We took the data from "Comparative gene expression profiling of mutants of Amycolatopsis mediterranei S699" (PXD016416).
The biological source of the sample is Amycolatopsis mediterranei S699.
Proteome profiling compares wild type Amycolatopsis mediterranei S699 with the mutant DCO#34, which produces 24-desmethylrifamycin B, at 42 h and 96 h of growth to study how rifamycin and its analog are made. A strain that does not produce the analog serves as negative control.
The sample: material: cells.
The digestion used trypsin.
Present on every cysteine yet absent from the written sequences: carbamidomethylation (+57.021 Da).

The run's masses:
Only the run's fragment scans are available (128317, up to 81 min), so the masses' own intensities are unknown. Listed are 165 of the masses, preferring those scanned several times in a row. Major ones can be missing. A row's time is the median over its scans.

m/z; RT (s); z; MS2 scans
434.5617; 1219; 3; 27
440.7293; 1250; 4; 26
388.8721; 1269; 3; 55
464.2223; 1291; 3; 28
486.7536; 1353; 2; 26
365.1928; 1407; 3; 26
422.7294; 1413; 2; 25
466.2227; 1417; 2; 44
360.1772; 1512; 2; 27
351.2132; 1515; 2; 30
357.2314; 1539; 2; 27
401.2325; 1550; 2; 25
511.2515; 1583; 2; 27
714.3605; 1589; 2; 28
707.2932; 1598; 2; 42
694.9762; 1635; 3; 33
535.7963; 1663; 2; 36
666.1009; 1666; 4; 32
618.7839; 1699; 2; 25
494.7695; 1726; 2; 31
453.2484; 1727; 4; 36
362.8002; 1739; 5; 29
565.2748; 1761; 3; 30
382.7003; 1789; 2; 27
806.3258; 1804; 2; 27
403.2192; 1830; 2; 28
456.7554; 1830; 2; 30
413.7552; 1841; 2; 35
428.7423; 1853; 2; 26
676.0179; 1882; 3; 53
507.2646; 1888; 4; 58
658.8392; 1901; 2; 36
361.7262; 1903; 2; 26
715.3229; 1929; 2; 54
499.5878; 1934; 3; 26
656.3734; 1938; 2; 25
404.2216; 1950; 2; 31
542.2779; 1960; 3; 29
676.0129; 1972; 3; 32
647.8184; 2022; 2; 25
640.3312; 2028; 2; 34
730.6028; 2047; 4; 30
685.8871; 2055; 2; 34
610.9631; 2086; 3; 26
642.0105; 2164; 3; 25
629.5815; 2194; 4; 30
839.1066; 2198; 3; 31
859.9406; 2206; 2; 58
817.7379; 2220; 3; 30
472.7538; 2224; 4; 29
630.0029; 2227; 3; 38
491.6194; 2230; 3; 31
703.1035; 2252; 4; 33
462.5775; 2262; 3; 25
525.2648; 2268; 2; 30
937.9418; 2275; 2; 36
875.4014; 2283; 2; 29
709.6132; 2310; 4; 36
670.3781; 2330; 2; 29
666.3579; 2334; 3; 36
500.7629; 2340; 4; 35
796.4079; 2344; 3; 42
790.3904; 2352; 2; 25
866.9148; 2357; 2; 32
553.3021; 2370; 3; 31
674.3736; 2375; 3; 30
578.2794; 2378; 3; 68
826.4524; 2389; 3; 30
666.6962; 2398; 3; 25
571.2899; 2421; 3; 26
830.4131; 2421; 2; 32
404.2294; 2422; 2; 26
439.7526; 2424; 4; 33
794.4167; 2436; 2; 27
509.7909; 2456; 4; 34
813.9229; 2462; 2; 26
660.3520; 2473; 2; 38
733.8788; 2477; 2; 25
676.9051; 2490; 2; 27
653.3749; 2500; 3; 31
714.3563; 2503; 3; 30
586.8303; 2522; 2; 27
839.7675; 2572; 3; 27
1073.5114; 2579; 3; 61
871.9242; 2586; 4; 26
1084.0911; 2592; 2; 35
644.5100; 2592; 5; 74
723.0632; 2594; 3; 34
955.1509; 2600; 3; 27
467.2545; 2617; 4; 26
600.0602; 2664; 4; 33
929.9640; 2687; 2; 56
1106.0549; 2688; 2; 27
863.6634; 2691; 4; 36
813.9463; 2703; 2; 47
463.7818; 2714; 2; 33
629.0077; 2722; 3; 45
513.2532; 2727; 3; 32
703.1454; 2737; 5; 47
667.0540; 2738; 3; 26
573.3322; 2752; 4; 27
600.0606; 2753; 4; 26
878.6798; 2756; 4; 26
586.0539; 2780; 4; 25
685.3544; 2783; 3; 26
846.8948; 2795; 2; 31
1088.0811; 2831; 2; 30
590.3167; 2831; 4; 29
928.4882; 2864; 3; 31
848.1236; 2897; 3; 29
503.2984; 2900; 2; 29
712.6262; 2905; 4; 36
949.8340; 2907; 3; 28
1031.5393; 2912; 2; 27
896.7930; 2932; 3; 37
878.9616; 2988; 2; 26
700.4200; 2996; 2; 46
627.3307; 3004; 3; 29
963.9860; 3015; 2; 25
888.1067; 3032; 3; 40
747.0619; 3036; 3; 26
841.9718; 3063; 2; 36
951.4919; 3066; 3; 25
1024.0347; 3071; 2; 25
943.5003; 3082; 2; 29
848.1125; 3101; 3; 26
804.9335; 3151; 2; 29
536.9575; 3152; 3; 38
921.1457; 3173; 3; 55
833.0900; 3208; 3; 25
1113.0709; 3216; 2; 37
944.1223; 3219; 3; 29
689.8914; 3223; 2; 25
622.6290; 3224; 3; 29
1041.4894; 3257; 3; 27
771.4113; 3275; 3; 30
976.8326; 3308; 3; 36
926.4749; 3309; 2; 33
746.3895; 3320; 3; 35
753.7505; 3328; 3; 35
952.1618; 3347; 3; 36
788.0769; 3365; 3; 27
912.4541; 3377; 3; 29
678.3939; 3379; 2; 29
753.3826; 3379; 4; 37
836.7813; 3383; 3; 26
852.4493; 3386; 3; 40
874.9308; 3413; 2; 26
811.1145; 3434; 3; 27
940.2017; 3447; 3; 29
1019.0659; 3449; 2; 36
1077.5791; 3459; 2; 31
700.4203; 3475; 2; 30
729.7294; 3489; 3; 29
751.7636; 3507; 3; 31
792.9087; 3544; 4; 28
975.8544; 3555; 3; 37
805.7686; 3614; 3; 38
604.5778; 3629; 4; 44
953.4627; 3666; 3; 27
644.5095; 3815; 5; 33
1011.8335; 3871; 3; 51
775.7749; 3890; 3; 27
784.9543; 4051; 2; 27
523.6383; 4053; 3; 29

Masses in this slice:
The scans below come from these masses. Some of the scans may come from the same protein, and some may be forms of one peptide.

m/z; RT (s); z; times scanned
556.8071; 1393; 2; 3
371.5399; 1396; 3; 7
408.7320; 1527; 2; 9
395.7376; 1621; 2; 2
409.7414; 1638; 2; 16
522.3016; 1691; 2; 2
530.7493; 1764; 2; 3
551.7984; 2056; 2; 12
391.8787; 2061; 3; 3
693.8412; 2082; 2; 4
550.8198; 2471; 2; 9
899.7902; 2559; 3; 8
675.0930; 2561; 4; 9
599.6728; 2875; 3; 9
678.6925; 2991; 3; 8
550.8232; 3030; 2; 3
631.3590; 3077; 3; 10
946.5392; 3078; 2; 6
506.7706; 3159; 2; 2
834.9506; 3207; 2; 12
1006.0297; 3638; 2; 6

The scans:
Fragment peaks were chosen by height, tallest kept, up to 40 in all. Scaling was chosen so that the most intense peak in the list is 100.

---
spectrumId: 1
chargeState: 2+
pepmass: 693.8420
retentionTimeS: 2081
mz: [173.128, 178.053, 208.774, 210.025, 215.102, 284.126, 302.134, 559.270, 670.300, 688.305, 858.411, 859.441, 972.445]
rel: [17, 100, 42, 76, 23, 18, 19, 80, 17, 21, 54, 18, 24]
Peptide matches: {"VDSINGLEPDEAK": "99%"}
Identified fragments: b2 215.10, b3-H2O 284.13, b3 302.13, y5 559.27, y6-H2O 670.30, y6 688.31, y8 858.41, y9 972.45

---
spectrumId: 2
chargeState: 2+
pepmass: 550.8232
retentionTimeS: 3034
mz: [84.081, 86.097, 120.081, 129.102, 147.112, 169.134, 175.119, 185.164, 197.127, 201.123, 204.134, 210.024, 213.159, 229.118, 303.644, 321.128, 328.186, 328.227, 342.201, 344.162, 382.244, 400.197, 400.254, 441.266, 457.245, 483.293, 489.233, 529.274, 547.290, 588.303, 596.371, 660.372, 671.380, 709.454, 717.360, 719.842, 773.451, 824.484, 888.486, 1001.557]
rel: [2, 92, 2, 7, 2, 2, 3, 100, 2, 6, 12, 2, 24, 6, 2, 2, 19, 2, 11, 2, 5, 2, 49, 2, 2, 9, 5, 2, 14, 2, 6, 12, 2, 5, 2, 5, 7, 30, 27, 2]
Peptide matches: {"VIDLIM[Oxidation]PVGK": "99%"}
Identified fragments: imm(K-NH3) 84.08, imm(L/I) 86.10, y1-H2O 129.10, y1 147.11, int(PV-CO) 169.13, a2 185.16, int(PV) 197.13, int(ID-CO) 201.12, y2 204.13, b2 213.16, int(ID) 229.12, b3 328.19, int(IDL) 342.20, int(M[Oxidation]PV) 344.16, y4-H2O 382.24, y4 400.25, b4 441.27, int(IM[Oxidation]PV) 457.25, y5-CH4SO 483.29, int(DLIM[Oxidation]) 489.23, y5 547.29, y6-CH4SO 596.37, y6 660.37, y7-CH4SO 709.45, y7 773.45, y8-CH4SO 824.48, y8 888.49, y9 1001.56

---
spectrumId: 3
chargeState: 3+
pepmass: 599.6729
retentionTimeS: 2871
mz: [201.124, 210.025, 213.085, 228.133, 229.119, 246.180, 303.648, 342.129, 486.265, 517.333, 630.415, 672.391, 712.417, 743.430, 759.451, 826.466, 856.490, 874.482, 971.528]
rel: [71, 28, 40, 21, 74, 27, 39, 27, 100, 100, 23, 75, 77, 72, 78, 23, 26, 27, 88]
Peptide matches: {"KDELLLNPDELAVTVK": "99%"}
Identified fragments: int(VT) 201.12, int(PD) 213.09, int(LN) 228.13, y2 246.18, int(PDE) 342.13, b4 486.27, y5 517.33, y6 630.42, b6 712.42, y7 759.45, b7 826.47, y8-H2O 856.49, y8 874.48, y9 971.53

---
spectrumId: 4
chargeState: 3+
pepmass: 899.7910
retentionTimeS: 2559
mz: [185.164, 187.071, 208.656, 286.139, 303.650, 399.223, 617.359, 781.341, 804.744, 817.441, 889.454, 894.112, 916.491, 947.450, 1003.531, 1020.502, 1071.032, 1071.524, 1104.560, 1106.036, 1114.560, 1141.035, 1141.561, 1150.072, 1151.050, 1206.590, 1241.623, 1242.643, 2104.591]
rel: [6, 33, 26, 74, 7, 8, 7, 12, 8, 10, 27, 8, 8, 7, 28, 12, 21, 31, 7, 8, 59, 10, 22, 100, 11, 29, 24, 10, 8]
Peptide matches: {"GEVIASTFDRPPADHTSVAELSIER": "90%"}
Identified fragments: b2 187.07, b3 286.14, b4 399.22, y5 617.36, y22^3 804.74, y7 817.44, y16^2 889.45, precursor-NH3^3 894.11, y9 1003.53, y18^2 1020.50, y19^2 1071.03, y20-NH3^2 1106.04, y20^2 1114.56, y21-NH3^2 1141.56, y21^2 1150.07, y22^2 1206.59

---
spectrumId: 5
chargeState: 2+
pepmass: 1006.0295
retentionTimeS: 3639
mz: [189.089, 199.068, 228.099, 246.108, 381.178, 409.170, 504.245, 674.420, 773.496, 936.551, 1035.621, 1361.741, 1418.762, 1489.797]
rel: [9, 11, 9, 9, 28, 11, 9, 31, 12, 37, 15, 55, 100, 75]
Peptide matches: {"TSGYLAGPNDVYVSLSLVR": "99%"}
Identified fragments: b2 189.09, b3-H2O 228.10, b3 246.11, a4 381.18, b4 409.17, b5-H2O 504.25, y6 674.42, y7 773.50, y8 936.55, y9 1035.62, y12 1361.74, y13 1418.76, y14 1489.80

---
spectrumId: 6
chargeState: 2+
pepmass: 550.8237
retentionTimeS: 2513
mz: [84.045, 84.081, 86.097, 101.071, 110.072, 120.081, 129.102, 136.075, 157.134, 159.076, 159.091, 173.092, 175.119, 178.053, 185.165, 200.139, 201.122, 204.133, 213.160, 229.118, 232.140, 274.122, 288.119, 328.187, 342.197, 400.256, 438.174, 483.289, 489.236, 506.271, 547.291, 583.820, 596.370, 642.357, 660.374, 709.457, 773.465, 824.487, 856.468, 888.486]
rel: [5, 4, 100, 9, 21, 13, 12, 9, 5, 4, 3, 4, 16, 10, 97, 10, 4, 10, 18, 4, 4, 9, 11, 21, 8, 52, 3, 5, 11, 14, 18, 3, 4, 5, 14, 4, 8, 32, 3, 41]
Same precursor as scan 2, but 9 min earlier. Recurring here: scan 2's b2, b3, y2, y4, y5, y6, y7 and y8.
Peptide matches: {"VIDLIM[Oxidation]PVGK": "99%"}
Identified fragments: imm(K-NH3) 84.08, imm(L/I) 86.10, y1-H2O 129.10, a2 185.17, int(ID-CO) 201.12, y2 204.13, b2 213.16, int(ID) 229.12, b3 328.19, y4 400.26, y5-CH4SO 483.29, int(DLIM[Oxidation]) 489.24, y5 547.29, y6 660.37, y7-CH4SO 709.46, y7 773.47, y8-CH4SO 824.49, y8 888.49

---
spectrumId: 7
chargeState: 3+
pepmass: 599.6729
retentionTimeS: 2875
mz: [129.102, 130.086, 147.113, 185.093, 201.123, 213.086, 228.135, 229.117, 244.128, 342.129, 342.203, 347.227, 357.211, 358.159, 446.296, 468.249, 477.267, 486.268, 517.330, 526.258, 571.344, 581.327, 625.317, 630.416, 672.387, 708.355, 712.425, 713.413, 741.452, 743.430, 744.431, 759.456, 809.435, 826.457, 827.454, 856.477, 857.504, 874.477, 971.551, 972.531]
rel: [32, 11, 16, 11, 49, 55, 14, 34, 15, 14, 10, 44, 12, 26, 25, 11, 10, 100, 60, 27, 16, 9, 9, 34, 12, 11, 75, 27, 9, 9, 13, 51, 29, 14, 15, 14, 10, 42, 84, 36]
The same precursor as scan 3 and at about the same time. The peaks in common include that scan's b6, b7, y5, y6, y7 and y8.
Peptide matches: {"KDELLLNPDELAVTVK": "99%"}
Identified fragments: y1-H2O 129.10, y1-NH3 130.09, y1 147.11, int(PD-CO) 185.09, int(VT) 201.12, int(PD) 213.09, int(LN) 228.14, b2 244.13, int(PDE) 342.13, y3 347.23, int(DEL) 358.16, y4 446.30, b4-H2O 468.25, y9-H2O^2 477.27, y9^2 486.27, y5 517.33, b5-H2O 581.33, int(PDELAV) 625.32, y6 630.42, b6 712.43, y7-H2O 741.45, y7 759.46, b7-NH3 809.44, b7 826.46, y8-H2O 856.48, y8 874.48, y9 971.55

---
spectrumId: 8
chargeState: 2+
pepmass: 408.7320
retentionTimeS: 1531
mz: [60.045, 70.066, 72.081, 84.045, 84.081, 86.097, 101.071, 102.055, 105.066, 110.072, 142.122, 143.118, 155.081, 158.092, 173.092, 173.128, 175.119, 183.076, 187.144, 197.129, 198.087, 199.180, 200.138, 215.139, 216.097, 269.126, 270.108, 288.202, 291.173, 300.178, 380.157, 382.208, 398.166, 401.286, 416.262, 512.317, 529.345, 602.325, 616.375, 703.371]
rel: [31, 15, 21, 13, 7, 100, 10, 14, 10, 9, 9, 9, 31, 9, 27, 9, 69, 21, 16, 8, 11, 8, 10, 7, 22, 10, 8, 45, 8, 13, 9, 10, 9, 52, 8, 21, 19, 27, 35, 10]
Peptide matches: {"EASQIIR": "95%"}
Identified fragments: imm(S) 60.05, imm(E-H2O) 84.05, imm(L/I) 86.10, imm(Q) 101.07, a1 102.06, y1-NH3 158.09, a2 173.09, y1 175.12, b2-H2O 183.08, int(SQ-H2O) 198.09, int(SQ) 216.10, b3-H2O 270.11, y2 288.20, y5-NH3^2 300.18, b4-H2O 398.17, y3 401.29, y4-NH3 512.32, y4 529.35, y5 616.38

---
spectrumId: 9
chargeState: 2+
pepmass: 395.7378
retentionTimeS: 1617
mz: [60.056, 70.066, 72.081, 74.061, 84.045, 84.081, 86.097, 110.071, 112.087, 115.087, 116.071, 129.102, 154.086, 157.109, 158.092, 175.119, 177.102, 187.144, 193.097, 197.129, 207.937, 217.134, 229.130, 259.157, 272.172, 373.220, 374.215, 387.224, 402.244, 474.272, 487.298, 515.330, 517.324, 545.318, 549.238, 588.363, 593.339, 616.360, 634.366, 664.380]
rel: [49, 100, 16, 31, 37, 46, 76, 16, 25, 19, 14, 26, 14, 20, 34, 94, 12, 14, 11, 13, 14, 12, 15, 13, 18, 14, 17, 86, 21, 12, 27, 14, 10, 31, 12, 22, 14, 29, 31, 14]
Peptide matches: {"RFLGAAR": "99%"}
Identified fragments: imm(L/I) 86.10, imm(R-NH3) 112.09, y1-H2O 157.11, y1-NH3 158.09, y1 175.12, y2-NH3 229.13, y4 374.22, precursor-NH3^2 387.22, y5 487.30, a5 517.32, b5 545.32, a6 588.36, b6 616.36, y6 634.37

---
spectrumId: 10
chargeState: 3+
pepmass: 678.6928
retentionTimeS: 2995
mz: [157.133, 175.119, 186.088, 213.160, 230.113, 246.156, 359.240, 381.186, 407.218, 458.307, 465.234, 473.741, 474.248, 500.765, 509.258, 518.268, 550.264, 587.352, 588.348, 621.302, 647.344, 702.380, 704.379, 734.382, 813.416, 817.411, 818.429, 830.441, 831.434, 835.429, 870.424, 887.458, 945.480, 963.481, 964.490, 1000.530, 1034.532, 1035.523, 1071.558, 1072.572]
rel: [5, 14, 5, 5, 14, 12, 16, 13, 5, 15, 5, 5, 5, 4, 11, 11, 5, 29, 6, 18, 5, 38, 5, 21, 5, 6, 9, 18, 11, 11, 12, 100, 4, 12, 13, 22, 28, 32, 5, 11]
Peptide matches: {"SPDLHAITQALGQDEVLAR": "99%"}
Identified fragments: y1 175.12, int(GQ) 186.09, int(VL) 213.16, int(TQ) 230.11, y2 246.16, y3 359.24, y4 458.31, b9-NH3^2 473.74, y9^2 500.77, b10-NH3^2 509.26, b5 550.26, y5 587.35, b6 621.30, y6 702.38, b7 734.38, y7-NH3 813.42, b8-H2O 817.41, y7 830.44, b8 835.43, y8-NH3 870.42, y8 887.46, b9-H2O 945.48, b9 963.48, b9 iso1 964.49, y9 1000.53, b10 1034.53, y10 1071.56

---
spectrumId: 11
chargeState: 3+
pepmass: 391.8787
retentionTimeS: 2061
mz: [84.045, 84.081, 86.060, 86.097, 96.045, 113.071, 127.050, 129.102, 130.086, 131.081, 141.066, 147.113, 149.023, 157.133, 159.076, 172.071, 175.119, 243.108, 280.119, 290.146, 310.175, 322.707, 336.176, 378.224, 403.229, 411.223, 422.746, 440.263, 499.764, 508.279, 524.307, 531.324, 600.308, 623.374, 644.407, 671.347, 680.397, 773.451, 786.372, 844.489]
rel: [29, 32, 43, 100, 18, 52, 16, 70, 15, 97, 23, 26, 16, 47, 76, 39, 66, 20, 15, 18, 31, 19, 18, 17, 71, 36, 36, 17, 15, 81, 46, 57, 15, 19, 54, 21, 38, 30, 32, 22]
Peptide matches: {"GTGNAELKLDR": "99%"}
Identified fragments: imm(E-H2O) 84.05, imm(K-NH3) 84.08, imm(L/I) 86.10, a2 131.08, b2-H2O 141.07, b2 159.08, int(GN) 172.07, y1 175.12, int(GNA) 243.11, y2 290.15, y5^2 322.71, y6-H2O^2 378.22, y3 403.23, y7^2 422.75, y9-NH3^2 499.76, y9^2 508.28, y4 531.32, y5 644.41, y6 773.45, y7 844.49
Apparently also in the isolation window: TGVITYK [z=2] - y1 147.11, y2 310.18, y3 411.22, y4 524.31, y5 623.37, y6 680.40

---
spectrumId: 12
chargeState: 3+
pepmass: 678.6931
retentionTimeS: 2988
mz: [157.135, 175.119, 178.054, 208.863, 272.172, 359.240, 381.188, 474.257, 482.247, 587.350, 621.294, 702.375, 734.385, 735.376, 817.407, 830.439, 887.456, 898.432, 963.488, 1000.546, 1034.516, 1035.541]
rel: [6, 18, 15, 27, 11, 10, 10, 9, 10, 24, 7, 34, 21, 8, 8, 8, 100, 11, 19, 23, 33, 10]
Same precursor as scan 10 and at about the same time. Shared peaks include scan 10's b10, y1, y3, y5, y6, y7, y8 and y9.
Peptide matches: {"SPDLHAITQALGQDEVLAR": "99%"}
Identified fragments: y1 175.12, y3 359.24, b9^2 482.25, y5 587.35, b6 621.29, y6 702.38, b7 734.39, b8-H2O 817.41, y7 830.44, y8 887.46, b9 963.49, y9 1000.55, b10 1034.52

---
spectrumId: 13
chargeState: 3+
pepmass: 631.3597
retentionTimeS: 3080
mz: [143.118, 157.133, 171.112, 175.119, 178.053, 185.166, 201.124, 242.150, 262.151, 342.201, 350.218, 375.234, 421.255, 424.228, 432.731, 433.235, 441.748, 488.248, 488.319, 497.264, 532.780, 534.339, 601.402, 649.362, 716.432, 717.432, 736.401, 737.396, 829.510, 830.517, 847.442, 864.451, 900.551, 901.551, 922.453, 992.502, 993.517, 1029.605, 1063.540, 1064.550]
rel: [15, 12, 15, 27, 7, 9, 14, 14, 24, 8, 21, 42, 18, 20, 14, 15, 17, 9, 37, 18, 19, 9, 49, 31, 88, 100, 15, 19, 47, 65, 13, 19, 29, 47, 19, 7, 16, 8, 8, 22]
Peptide matches: {"VLHALDSQQAIDLLISR": "99%"}
Identified fragments: y1 175.12, a2 185.17, int(IS) 201.12, y2 262.15, int(IDL) 342.20, b3 350.22, y3 375.23, b4 421.26, b8^2 432.73, b8^2 iso1 433.24, b9-NH3^2 488.25, y4 488.32, b5 534.34, y5 601.40, b6 649.36, y6 716.43, b7 736.40, y7 829.51, b8-NH3 847.44, b8 864.45, y8 900.55, b9 992.50, b10 1063.54

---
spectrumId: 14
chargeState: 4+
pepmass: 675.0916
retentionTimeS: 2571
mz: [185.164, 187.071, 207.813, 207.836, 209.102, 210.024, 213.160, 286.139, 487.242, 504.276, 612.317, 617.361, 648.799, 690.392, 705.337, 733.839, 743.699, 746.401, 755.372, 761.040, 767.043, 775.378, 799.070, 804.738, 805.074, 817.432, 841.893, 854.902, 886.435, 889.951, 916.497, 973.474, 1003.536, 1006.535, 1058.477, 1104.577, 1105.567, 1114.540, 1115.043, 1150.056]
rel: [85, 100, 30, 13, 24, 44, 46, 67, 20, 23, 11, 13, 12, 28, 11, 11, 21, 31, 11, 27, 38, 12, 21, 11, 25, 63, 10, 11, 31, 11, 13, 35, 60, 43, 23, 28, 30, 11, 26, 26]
Same neutral mass as scan 4, at another charge and at about the same time. Recurring here: that scan's b2, b3, y5, y7, y9, y20^2, y21^2 and y22^3.
Peptide matches: {"GEVIASTFDRPPADHTSVAELSIER": "99%"}
Identified fragments: int(VI-CO) 185.16, b2 187.07, int(VI) 213.16, b3 286.14, y4-NH3 487.24, y4 504.28, y11-H2O^2 612.32, y5 617.36, y13-H2O^2 705.34, y6 746.40, b22^3 761.04, y21^3 767.04, y22^3 804.74, y22^3 iso1 805.07, y7 817.43, y8 916.50, y9 1003.54, y10 1104.58, y20^2 1114.54, y20^2 iso1 1115.04, y21^2 1150.06

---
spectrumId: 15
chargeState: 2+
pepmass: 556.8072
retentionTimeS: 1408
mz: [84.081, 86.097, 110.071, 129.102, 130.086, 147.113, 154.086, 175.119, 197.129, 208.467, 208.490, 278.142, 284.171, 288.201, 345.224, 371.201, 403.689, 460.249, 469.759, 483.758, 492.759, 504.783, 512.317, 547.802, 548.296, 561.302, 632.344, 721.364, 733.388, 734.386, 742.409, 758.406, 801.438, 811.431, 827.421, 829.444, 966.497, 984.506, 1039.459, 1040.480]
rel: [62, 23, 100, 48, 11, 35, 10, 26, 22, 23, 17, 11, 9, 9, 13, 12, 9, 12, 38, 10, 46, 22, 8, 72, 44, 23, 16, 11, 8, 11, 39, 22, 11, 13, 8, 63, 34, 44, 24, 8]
Peptide matches: {"LRLETESHK": "98%"}
Identified fragments: imm(K-NH3) 84.08, imm(L/I) 86.10, imm(H) 110.07, y1-H2O 129.10, y1-NH3 130.09, y1 147.11, y2 284.17, y3 371.20, b8^2 483.76, b4 512.32, precursor-H2O^2 547.80, precursor-NH3^2 548.30, b6 742.41, b7-H2O 811.43, b7 829.44, b8 966.50

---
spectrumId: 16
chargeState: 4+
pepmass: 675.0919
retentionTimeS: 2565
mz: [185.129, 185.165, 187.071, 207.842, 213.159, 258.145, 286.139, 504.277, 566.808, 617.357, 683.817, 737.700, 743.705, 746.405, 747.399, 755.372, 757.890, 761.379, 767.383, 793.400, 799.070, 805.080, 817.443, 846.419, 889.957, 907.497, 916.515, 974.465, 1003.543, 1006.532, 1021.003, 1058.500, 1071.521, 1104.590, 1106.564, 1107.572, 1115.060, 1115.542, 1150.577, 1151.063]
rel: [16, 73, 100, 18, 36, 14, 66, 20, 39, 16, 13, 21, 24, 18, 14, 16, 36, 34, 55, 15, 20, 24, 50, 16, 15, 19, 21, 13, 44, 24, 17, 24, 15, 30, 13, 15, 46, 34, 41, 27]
The same precursor as scan 14 and at about the same time. Recurring here: that scan's b3, y4, y5, y6, y7, y8, y9 and y10.
Peptide matches: {"GEVIASTFDRPPADHTSVAELSIER": "90%"}
Identified fragments: b2 187.07, a3 258.15, b3 286.14, y4 504.28, y5 617.36, y6 746.41, y7 817.44, y8 916.52, y9 1003.54, y10 1104.59

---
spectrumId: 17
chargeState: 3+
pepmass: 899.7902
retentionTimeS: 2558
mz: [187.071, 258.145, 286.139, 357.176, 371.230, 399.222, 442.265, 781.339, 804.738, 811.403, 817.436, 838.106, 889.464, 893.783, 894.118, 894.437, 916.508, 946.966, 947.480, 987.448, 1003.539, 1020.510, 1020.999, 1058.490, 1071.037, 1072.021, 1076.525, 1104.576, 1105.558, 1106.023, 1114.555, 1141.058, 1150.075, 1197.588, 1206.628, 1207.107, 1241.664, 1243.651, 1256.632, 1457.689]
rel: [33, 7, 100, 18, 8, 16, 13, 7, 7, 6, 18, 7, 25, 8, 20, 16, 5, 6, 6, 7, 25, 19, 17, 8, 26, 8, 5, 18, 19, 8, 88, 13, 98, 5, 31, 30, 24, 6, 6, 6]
The same precursor as scan 4 and at about the same time. Shared peaks include that scan's y7, y9, y16^2, y18^2, y19^2, y20^2, y21^2 and y22^3.
Peptide matches: {"GEVIASTFDRPPADHTSVAELSIER": "99%"}
Identified fragments: b2 187.07, a3 258.15, b3 286.14, a4 371.23, b4 399.22, y22^3 804.74, y15^2 811.40, y7 817.44, y16^2 889.46, precursor-H2O^3 893.78, precursor-NH3^3 894.12, y8 916.51, y17^2 946.97, y9 1003.54, y18^2 1020.51, y19^2 1071.04, b10 1076.53, y10 1104.58, y20-H2O^2 1105.56, y20-NH3^2 1106.02, y20^2 1114.56, b22^2 1141.06, y21^2 1150.08, b23^2 1197.59, y22^2 1206.63, y11 1241.66

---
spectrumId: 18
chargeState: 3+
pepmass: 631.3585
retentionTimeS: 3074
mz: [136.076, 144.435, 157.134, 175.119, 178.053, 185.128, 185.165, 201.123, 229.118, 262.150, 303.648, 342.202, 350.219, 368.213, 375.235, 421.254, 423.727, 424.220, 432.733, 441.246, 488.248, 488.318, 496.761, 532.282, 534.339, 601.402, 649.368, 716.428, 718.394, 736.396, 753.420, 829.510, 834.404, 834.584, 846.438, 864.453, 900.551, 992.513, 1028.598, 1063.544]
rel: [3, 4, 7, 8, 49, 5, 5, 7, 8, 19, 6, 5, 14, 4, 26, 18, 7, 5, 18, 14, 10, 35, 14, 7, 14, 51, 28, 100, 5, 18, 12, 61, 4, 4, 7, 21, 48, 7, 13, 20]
Same precursor as scan 13 and at about the same time. The peaks in common include that scan's y1, y2, y3, y4, y5, y6, y7 and y8.
Peptide matches: {"VLHALDSQQAIDLLISR": "99%"}
Identified fragments: int(AL-CO) 157.13, y1 175.12, int(AL) 185.13, a2 185.17, int(IS) 201.12, int(LD) 229.12, y2 262.15, int(IDL) 342.20, b3 350.22, y3 375.24, b4 421.25, b8-H2O^2 423.73, b8-NH3^2 424.22, b8^2 432.73, int(QQAI) 441.25, b9-NH3^2 488.25, y4 488.32, b9^2 496.76, b10^2 532.28, b5 534.34, y5 601.40, b6 649.37, y6 716.43, b7-H2O 718.39, b7 736.40, y7 829.51, b8-H2O 846.44, b8 864.45, y8 900.55, b9 992.51, y9 1028.60, b10 1063.54

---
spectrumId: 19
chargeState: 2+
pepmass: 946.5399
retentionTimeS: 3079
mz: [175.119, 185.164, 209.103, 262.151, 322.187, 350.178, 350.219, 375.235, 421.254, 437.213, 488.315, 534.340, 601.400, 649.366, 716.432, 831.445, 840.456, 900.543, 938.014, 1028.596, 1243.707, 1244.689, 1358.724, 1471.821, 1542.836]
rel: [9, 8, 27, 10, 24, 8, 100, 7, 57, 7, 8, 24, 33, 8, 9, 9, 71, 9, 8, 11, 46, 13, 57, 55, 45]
The same neutral mass as scan 13, in a different charge state and at about the same time. The peaks in common include scan 13's b6, y1, y2, y3, y4, y5, y6 and y8.
Peptide matches: {"VLHALDSQQAIDLLISR": "90%"}
Identified fragments: y1 175.12, a2 185.16, int(HA) 209.10, y2 262.15, int(LHA) 322.19, b3 350.22, y3 375.24, b4 421.25, int(HALD) 437.21, y4 488.32, b5 534.34, y5 601.40, b6 649.37, y6 716.43, y15-H2O^2 831.45, y15^2 840.46, y8 900.54, precursor-NH3^2 938.01, y9 1028.60, y11 1243.71, y12 1358.72, y13 1471.82, y14 1542.84

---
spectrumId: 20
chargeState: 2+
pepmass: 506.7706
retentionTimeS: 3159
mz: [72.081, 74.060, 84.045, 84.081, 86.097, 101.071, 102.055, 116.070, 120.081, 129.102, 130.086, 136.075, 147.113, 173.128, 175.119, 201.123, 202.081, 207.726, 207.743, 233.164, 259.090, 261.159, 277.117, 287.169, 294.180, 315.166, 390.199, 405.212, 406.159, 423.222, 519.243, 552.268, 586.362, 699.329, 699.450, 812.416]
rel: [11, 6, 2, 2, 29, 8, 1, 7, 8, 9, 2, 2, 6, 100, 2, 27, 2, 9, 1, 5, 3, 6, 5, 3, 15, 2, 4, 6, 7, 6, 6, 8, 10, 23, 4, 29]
Peptide matches: {"TVIFEEFK": "99%"}
Identified fragments: imm(V) 72.08, a1 74.06, imm(E-H2O) 84.05, imm(K-NH3) 84.08, imm(L/I) 86.10, imm(E) 102.06, imm(F) 120.08, y1-H2O 129.10, y1-NH3 130.09, y1 147.11, a2 173.13, b2 201.12, int(IF-CO) 233.16, int(EE) 259.09, int(IF) 261.16, int(FE) 277.12, y2 294.18, int(IFE) 390.20, y3-H2O 405.21, int(FEE) 406.16, y3 423.22, int(IFEE) 519.24, y4 552.27, y5 699.33, y6 812.42

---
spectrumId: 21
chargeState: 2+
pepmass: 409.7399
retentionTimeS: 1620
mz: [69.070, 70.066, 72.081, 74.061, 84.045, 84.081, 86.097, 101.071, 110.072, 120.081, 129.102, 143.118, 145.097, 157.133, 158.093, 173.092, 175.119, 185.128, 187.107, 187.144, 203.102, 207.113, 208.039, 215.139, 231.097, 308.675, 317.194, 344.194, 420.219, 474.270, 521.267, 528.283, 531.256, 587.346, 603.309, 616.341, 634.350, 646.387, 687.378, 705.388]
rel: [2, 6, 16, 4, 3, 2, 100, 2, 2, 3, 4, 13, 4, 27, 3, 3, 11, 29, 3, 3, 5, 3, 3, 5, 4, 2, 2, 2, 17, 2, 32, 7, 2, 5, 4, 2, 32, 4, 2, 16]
Peptide matches: {"IALTGSTR": "99%"}
Identified fragments: imm(T) 74.06, imm(L/I) 86.10, a2 157.13, y1-NH3 158.09, y1 175.12, b2 185.13, int(LT-CO) 187.14, int(LT) 215.14, y6-H2O^2 308.68, y7-H2O^2 344.19, y4 420.22, y5 521.27, y6-H2O 616.34, y6 634.35, y7-H2O 687.38, y7 705.39

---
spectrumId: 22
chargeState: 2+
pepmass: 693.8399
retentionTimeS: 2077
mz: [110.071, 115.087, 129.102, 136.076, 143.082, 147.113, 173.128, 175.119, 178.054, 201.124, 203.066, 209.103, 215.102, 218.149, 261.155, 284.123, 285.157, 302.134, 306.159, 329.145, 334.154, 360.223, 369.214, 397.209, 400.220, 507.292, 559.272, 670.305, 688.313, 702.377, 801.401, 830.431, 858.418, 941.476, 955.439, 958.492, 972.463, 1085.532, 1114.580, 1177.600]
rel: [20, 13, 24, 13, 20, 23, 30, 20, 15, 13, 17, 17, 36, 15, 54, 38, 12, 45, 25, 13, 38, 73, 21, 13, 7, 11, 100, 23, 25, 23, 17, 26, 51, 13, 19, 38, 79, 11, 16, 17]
The same precursor as scan 1 and at about the same time. The peaks in common include that scan's b2, b3, y5, y6, y8 and y9.
Peptide matches: {"VDSINGLEPDEAK": "99%"}
Identified fragments: y1-H2O 129.10, y1 147.11, y2-NH3 201.12, int(DS) 203.07, b2 215.10, y2 218.15, b3-H2O 284.12, int(ING) 285.16, b3 302.13, b4-H2O 397.21, y5 559.27, y6-H2O 670.31, y6 688.31, y7 801.40, y8 858.42, y9-NH3 955.44, y9 972.46
Apparently also in the isolation window: AAEGVQQADELVR [z=2] - b2 143.08, y1 175.12, b4 329.15, y6 702.38, y7 830.43, y8 958.49, y10 1114.58

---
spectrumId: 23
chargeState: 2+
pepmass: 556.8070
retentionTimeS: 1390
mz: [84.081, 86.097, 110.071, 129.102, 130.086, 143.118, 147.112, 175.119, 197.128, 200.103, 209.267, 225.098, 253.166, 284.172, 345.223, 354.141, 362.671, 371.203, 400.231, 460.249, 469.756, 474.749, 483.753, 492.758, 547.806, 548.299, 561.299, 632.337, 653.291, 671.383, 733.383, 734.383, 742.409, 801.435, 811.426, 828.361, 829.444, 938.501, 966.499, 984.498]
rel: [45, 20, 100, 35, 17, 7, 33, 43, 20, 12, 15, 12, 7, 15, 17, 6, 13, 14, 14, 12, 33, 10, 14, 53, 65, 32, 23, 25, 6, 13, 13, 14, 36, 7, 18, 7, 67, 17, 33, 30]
The same precursor as scan 15 and at about the same time. The peaks in common include scan 15's b6, b7, b8, b8^2, y1, y2 and y3.
Peptide matches: {"LRLETESHK": "90%"}
Identified fragments: imm(K-NH3) 84.08, imm(L/I) 86.10, imm(H) 110.07, y1-H2O 129.10, y1-NH3 130.09, y1 147.11, int(SH) 225.10, b2-NH3 253.17, y2 284.17, int(ESH) 354.14, y3 371.20, b8-H2O^2 474.75, b8^2 483.75, precursor-H2O^2 547.81, b6 742.41, b7-H2O 811.43, b7 829.44, a8 938.50, b8 966.50

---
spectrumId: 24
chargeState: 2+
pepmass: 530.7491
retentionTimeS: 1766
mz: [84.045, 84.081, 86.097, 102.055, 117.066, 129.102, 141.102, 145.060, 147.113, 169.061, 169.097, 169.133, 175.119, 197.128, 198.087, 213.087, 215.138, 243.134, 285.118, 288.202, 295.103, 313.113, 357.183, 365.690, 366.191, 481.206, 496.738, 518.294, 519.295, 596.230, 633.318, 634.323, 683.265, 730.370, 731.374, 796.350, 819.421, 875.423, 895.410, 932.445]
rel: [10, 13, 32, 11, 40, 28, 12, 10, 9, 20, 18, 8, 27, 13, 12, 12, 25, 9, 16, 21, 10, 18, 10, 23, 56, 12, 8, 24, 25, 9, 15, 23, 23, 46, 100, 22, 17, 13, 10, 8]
Peptide matches: {"EGGSPDTEIR": "99%"}
Identified fragments: imm(E-H2O) 84.05, imm(L/I) 86.10, a1 102.06, b2-H2O 169.06, y1 175.12, y2 288.20, b4-H2O 313.11, y6^2 365.69, y4 518.29, y5 633.32, y6 730.37

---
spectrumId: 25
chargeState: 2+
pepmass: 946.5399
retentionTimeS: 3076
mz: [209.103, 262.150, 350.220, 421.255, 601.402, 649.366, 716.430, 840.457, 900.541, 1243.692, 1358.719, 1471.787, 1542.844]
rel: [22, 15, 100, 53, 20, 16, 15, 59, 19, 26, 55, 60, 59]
The same precursor as scan 19 and at about the same time. The peaks in common include that scan's y2, y5, y6, y8, y11, y12, y14 and y15^2.
Peptide matches: {"VLHALDSQQAIDLLISR": "90%"}
Identified fragments: int(HA) 209.10, y2 262.15, b3 350.22, b4 421.26, y5 601.40, b6 649.37, y6 716.43, y15^2 840.46, y8 900.54, y11 1243.69, y12 1358.72, y13 1471.79, y14 1542.84

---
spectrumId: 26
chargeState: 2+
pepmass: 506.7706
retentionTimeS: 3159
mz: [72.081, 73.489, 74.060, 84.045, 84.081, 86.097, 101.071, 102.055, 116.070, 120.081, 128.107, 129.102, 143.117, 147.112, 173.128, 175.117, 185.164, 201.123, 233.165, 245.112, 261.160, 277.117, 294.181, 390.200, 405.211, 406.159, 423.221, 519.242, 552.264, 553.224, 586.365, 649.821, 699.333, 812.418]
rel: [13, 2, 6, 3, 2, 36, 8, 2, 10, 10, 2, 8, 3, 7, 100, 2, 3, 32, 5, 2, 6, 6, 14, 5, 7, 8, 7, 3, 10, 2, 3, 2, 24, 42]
The same precursor as scan 20 and at about the same time. Recurring here: that scan's b2, y1, y2, y3, y4, y5 and y6.
Peptide matches: {"TVIFEEFK": "99%"}
Identified fragments: imm(V) 72.08, a1 74.06, imm(E-H2O) 84.05, imm(K-NH3) 84.08, imm(L/I) 86.10, imm(E) 102.06, imm(F) 120.08, y1-H2O 129.10, y1 147.11, a2 173.13, b2 201.12, int(IF-CO) 233.17, int(IF) 261.16, int(FE) 277.12, y2 294.18, int(IFE) 390.20, y3-H2O 405.21, int(FEE) 406.16, y3 423.22, int(IFEE) 519.24, y4 552.26, int(FEEF) 553.22, y5 699.33, y6 812.42

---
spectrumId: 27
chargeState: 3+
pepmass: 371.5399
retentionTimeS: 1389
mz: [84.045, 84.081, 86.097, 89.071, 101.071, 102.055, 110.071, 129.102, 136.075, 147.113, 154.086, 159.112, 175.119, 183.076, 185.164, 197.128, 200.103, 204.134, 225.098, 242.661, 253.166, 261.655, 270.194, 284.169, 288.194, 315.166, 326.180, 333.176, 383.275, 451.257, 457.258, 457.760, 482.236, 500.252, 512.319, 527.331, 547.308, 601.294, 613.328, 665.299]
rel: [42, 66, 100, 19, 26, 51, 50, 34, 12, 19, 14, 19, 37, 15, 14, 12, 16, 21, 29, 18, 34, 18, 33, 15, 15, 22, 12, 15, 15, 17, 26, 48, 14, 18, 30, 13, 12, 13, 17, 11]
Same neutral mass as scan 15, at another charge and at about the same time. Recurring here: that scan's b4, y1 and y2.
Peptide matches: {"LRLETESHK": "99%"}
Identified fragments: imm(E-H2O) 84.05, imm(K-NH3) 84.08, imm(L/I) 86.10, imm(E) 102.06, imm(H) 110.07, y1-H2O 129.10, y1 147.11, b2-NH3 253.17, b2 270.19, y2 284.17, b3 383.28, y4-H2O 482.24, y4 500.25, b4 512.32, y5 601.29

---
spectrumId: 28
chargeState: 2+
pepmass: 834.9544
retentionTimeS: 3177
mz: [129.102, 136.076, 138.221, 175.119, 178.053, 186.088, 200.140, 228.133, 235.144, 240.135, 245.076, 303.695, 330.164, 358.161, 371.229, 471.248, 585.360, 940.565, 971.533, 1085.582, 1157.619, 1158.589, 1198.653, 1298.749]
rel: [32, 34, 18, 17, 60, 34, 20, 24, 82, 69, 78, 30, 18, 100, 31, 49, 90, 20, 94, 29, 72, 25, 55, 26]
Peptide matches: {"DELLLNPDELAVTVK": "90%"}
Identified fragments: y1-H2O 129.10, int(LN-CO) 200.14, int(LN) 228.13, b2 245.08, a3 330.16, b3 358.16, y7-H2O^2 371.23, b4 471.25, y9 971.53, y10 1085.58, y11 1198.65

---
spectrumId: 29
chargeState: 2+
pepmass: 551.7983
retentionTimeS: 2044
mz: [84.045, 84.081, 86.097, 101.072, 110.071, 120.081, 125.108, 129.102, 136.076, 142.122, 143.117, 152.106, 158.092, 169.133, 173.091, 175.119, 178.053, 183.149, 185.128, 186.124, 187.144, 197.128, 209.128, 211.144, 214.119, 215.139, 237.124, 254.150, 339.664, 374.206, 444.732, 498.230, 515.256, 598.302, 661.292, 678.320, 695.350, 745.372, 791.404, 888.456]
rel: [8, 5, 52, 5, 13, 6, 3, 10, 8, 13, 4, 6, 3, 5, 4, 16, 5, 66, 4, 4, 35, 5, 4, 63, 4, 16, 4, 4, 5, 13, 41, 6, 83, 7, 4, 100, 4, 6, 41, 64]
Peptide matches: {"LTPLYPNER": "99%"}
Identified fragments: imm(E-H2O) 84.05, imm(L/I) 86.10, imm(Y) 136.08, y1-NH3 158.09, y1 175.12, int(PL-CO) 183.15, a2 187.14, b2-H2O 197.13, int(PL) 211.14, b2 215.14, y5^2 339.66, int(PLY) 374.21, y7^2 444.73, y4-NH3 498.23, y4 515.26, y5-NH3 661.29, y5 678.32, y6 791.40, y7 888.46

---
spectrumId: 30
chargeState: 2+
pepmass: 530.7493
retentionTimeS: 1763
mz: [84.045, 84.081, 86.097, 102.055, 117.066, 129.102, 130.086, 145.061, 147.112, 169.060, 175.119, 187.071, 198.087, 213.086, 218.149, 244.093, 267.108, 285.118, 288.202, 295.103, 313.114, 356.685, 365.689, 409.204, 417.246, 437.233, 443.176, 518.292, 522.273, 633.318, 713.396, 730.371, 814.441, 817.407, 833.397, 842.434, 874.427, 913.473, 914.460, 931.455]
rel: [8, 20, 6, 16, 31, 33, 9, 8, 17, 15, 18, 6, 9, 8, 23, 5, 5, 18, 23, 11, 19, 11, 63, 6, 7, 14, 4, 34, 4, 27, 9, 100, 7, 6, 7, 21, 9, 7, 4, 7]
The same precursor as scan 24 and at about the same time. Shared peaks include scan 24's y1, y2, y4, y5, y6 and y6^2.
Peptide matches: {"EGGSPDTEIR": "99%"}
Identified fragments: imm(E-H2O) 84.05, imm(L/I) 86.10, a1 102.06, int(GS-CO) 117.07, int(GS) 145.06, b2-H2O 169.06, y1 175.12, b2 187.07, int(PD) 213.09, b3 244.09, y2 288.20, b4-H2O 313.11, y6-H2O^2 356.69, y6^2 365.69, y7^2 409.20, y3 417.25, int(PDTE) 443.18, y4 518.29, y5 633.32, y6 730.37, y7 817.41, y8 874.43, y9 931.46

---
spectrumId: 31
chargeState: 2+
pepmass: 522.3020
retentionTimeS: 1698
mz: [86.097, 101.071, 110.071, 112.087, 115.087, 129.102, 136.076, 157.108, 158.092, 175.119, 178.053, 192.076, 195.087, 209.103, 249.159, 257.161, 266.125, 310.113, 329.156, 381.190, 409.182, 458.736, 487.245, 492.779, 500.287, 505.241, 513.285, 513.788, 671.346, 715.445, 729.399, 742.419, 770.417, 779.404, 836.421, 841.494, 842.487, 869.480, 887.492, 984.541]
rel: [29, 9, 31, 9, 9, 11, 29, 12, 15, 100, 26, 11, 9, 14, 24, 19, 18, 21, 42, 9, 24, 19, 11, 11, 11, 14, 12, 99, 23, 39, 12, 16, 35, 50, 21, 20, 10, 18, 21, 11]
Peptide matches: {"RGDAITGVVR": "99%"}
Identified fragments: imm(L/I) 86.10, imm(R-NH3) 112.09, y1-H2O 157.11, y1-NH3 158.09, y1 175.12, y2-NH3 257.16, b3 329.16, precursor-NH3^2 513.79, b7 671.35, y7 715.45, a8 742.42, b8 770.42, a9 841.49, b9 869.48, y9 887.49

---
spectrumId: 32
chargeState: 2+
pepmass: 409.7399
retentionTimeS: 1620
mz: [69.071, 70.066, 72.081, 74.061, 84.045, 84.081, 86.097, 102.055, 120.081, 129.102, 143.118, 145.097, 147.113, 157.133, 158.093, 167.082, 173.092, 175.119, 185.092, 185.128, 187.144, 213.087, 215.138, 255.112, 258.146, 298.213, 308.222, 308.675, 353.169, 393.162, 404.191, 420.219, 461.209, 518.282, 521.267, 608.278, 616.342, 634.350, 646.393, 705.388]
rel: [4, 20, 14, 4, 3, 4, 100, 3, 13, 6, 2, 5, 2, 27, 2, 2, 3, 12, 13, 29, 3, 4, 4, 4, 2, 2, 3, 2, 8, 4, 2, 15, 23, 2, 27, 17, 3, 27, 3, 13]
Same precursor as scan 21 and at about the same time. The peaks in common include scan 21's b2, y1, y4, y5, y6 and y7.
Peptide matches: {"IALTGSTR": "99%"}
Identified fragments: imm(T) 74.06, imm(L/I) 86.10, a2 157.13, y1-NH3 158.09, y1 175.12, b2 185.13, int(LT-CO) 187.14, int(LT) 215.14, b3 298.21, y6-H2O^2 308.68, y4 420.22, y5 521.27, y6-H2O 616.34, y6 634.35, y7 705.39

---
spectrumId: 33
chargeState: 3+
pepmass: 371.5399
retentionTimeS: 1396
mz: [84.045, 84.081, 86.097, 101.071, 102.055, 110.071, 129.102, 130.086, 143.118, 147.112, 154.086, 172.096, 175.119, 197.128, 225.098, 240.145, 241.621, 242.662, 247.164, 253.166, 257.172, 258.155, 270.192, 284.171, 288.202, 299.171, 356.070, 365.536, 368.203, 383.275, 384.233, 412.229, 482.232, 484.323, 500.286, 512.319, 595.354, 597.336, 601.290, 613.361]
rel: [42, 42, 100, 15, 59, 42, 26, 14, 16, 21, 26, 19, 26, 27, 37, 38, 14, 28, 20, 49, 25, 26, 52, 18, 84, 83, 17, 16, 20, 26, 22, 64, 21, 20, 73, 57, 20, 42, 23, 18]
The same precursor as scan 27 and at about the same time. Shared peaks include that scan's b2, b3, b4, y1, y2 and y5.
Peptide matches: {"LRLETESHK": "99%"}
Identified fragments: imm(E-H2O) 84.05, imm(K-NH3) 84.08, imm(L/I) 86.10, imm(E) 102.06, imm(H) 110.07, y1-H2O 129.10, y1-NH3 130.09, y1 147.11, y4-H2O^2 241.62, b2-NH3 253.17, b2 270.19, y2 284.17, precursor-H2O^3 365.54, b3 383.28, y4-H2O 482.23, a4 484.32, b4 512.32, b5-H2O 595.35, y5 601.29, b5 613.36

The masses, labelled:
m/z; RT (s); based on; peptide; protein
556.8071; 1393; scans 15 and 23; LRLETESHK; rho
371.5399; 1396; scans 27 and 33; LRLETESHK; rho
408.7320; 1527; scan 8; EASQIIR; gltX
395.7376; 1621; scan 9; RFLGAAR; rho
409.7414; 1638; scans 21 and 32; IALTGSTR; gltX
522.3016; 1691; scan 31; RGDAITGVVR; rho
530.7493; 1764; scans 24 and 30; EGGSPDTEIR; rho
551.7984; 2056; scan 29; LTPLYPNER; rho
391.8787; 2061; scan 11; GTGNAELKLDR; rho
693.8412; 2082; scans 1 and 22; VDSINGLEPDEAK; rho
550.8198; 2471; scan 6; VIDLIM[Oxidation]PVGK; rho
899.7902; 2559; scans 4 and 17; GEVIASTFDRPPADHTSVAELSIER; rho
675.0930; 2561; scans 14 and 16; GEVIASTFDRPPADHTSVAELSIER; rho
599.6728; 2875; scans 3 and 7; KDELLLNPDELAVTVK; rho
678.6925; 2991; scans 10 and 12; SPDLHAITQALGQDEVLAR; gltX
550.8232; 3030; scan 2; VIDLIM[Oxidation]PVGK; rho
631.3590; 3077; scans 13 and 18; VLHALDSQQAIDLLISR; rho
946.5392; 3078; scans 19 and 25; VLHALDSQQAIDLLISR; rho
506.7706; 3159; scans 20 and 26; TVIFEEFK; rho
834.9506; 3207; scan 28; DELLLNPDELAVTVK; rho
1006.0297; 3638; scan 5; TSGYLAGPNDVYVSLSLVR; rho

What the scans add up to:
- Scans 1, 2, 3, 4, 5, 6, 7, 9, 11, 13, 14, 15, 16, 17, 18, 19, 20, 22, 23, 24, 25, 26, 27, 28, 29, 30, 31 and 33: 14 peptides of Transcription termination factor Rho (rho, A0A9R0P577). These scans cover residues 276-285, 308-326, 332-341, 359-371, 379-396, 401-410, 465-489, 539-545, 569-587, 607-622 and 626-642 of its 667 residues.
- Scans 8, 10, 12, 21 and 32: 3 peptides of Glutamyl-tRNA synthetase (gltX, A0A9R0NXX6). These scans cover residues 514-547 of its 553 residues.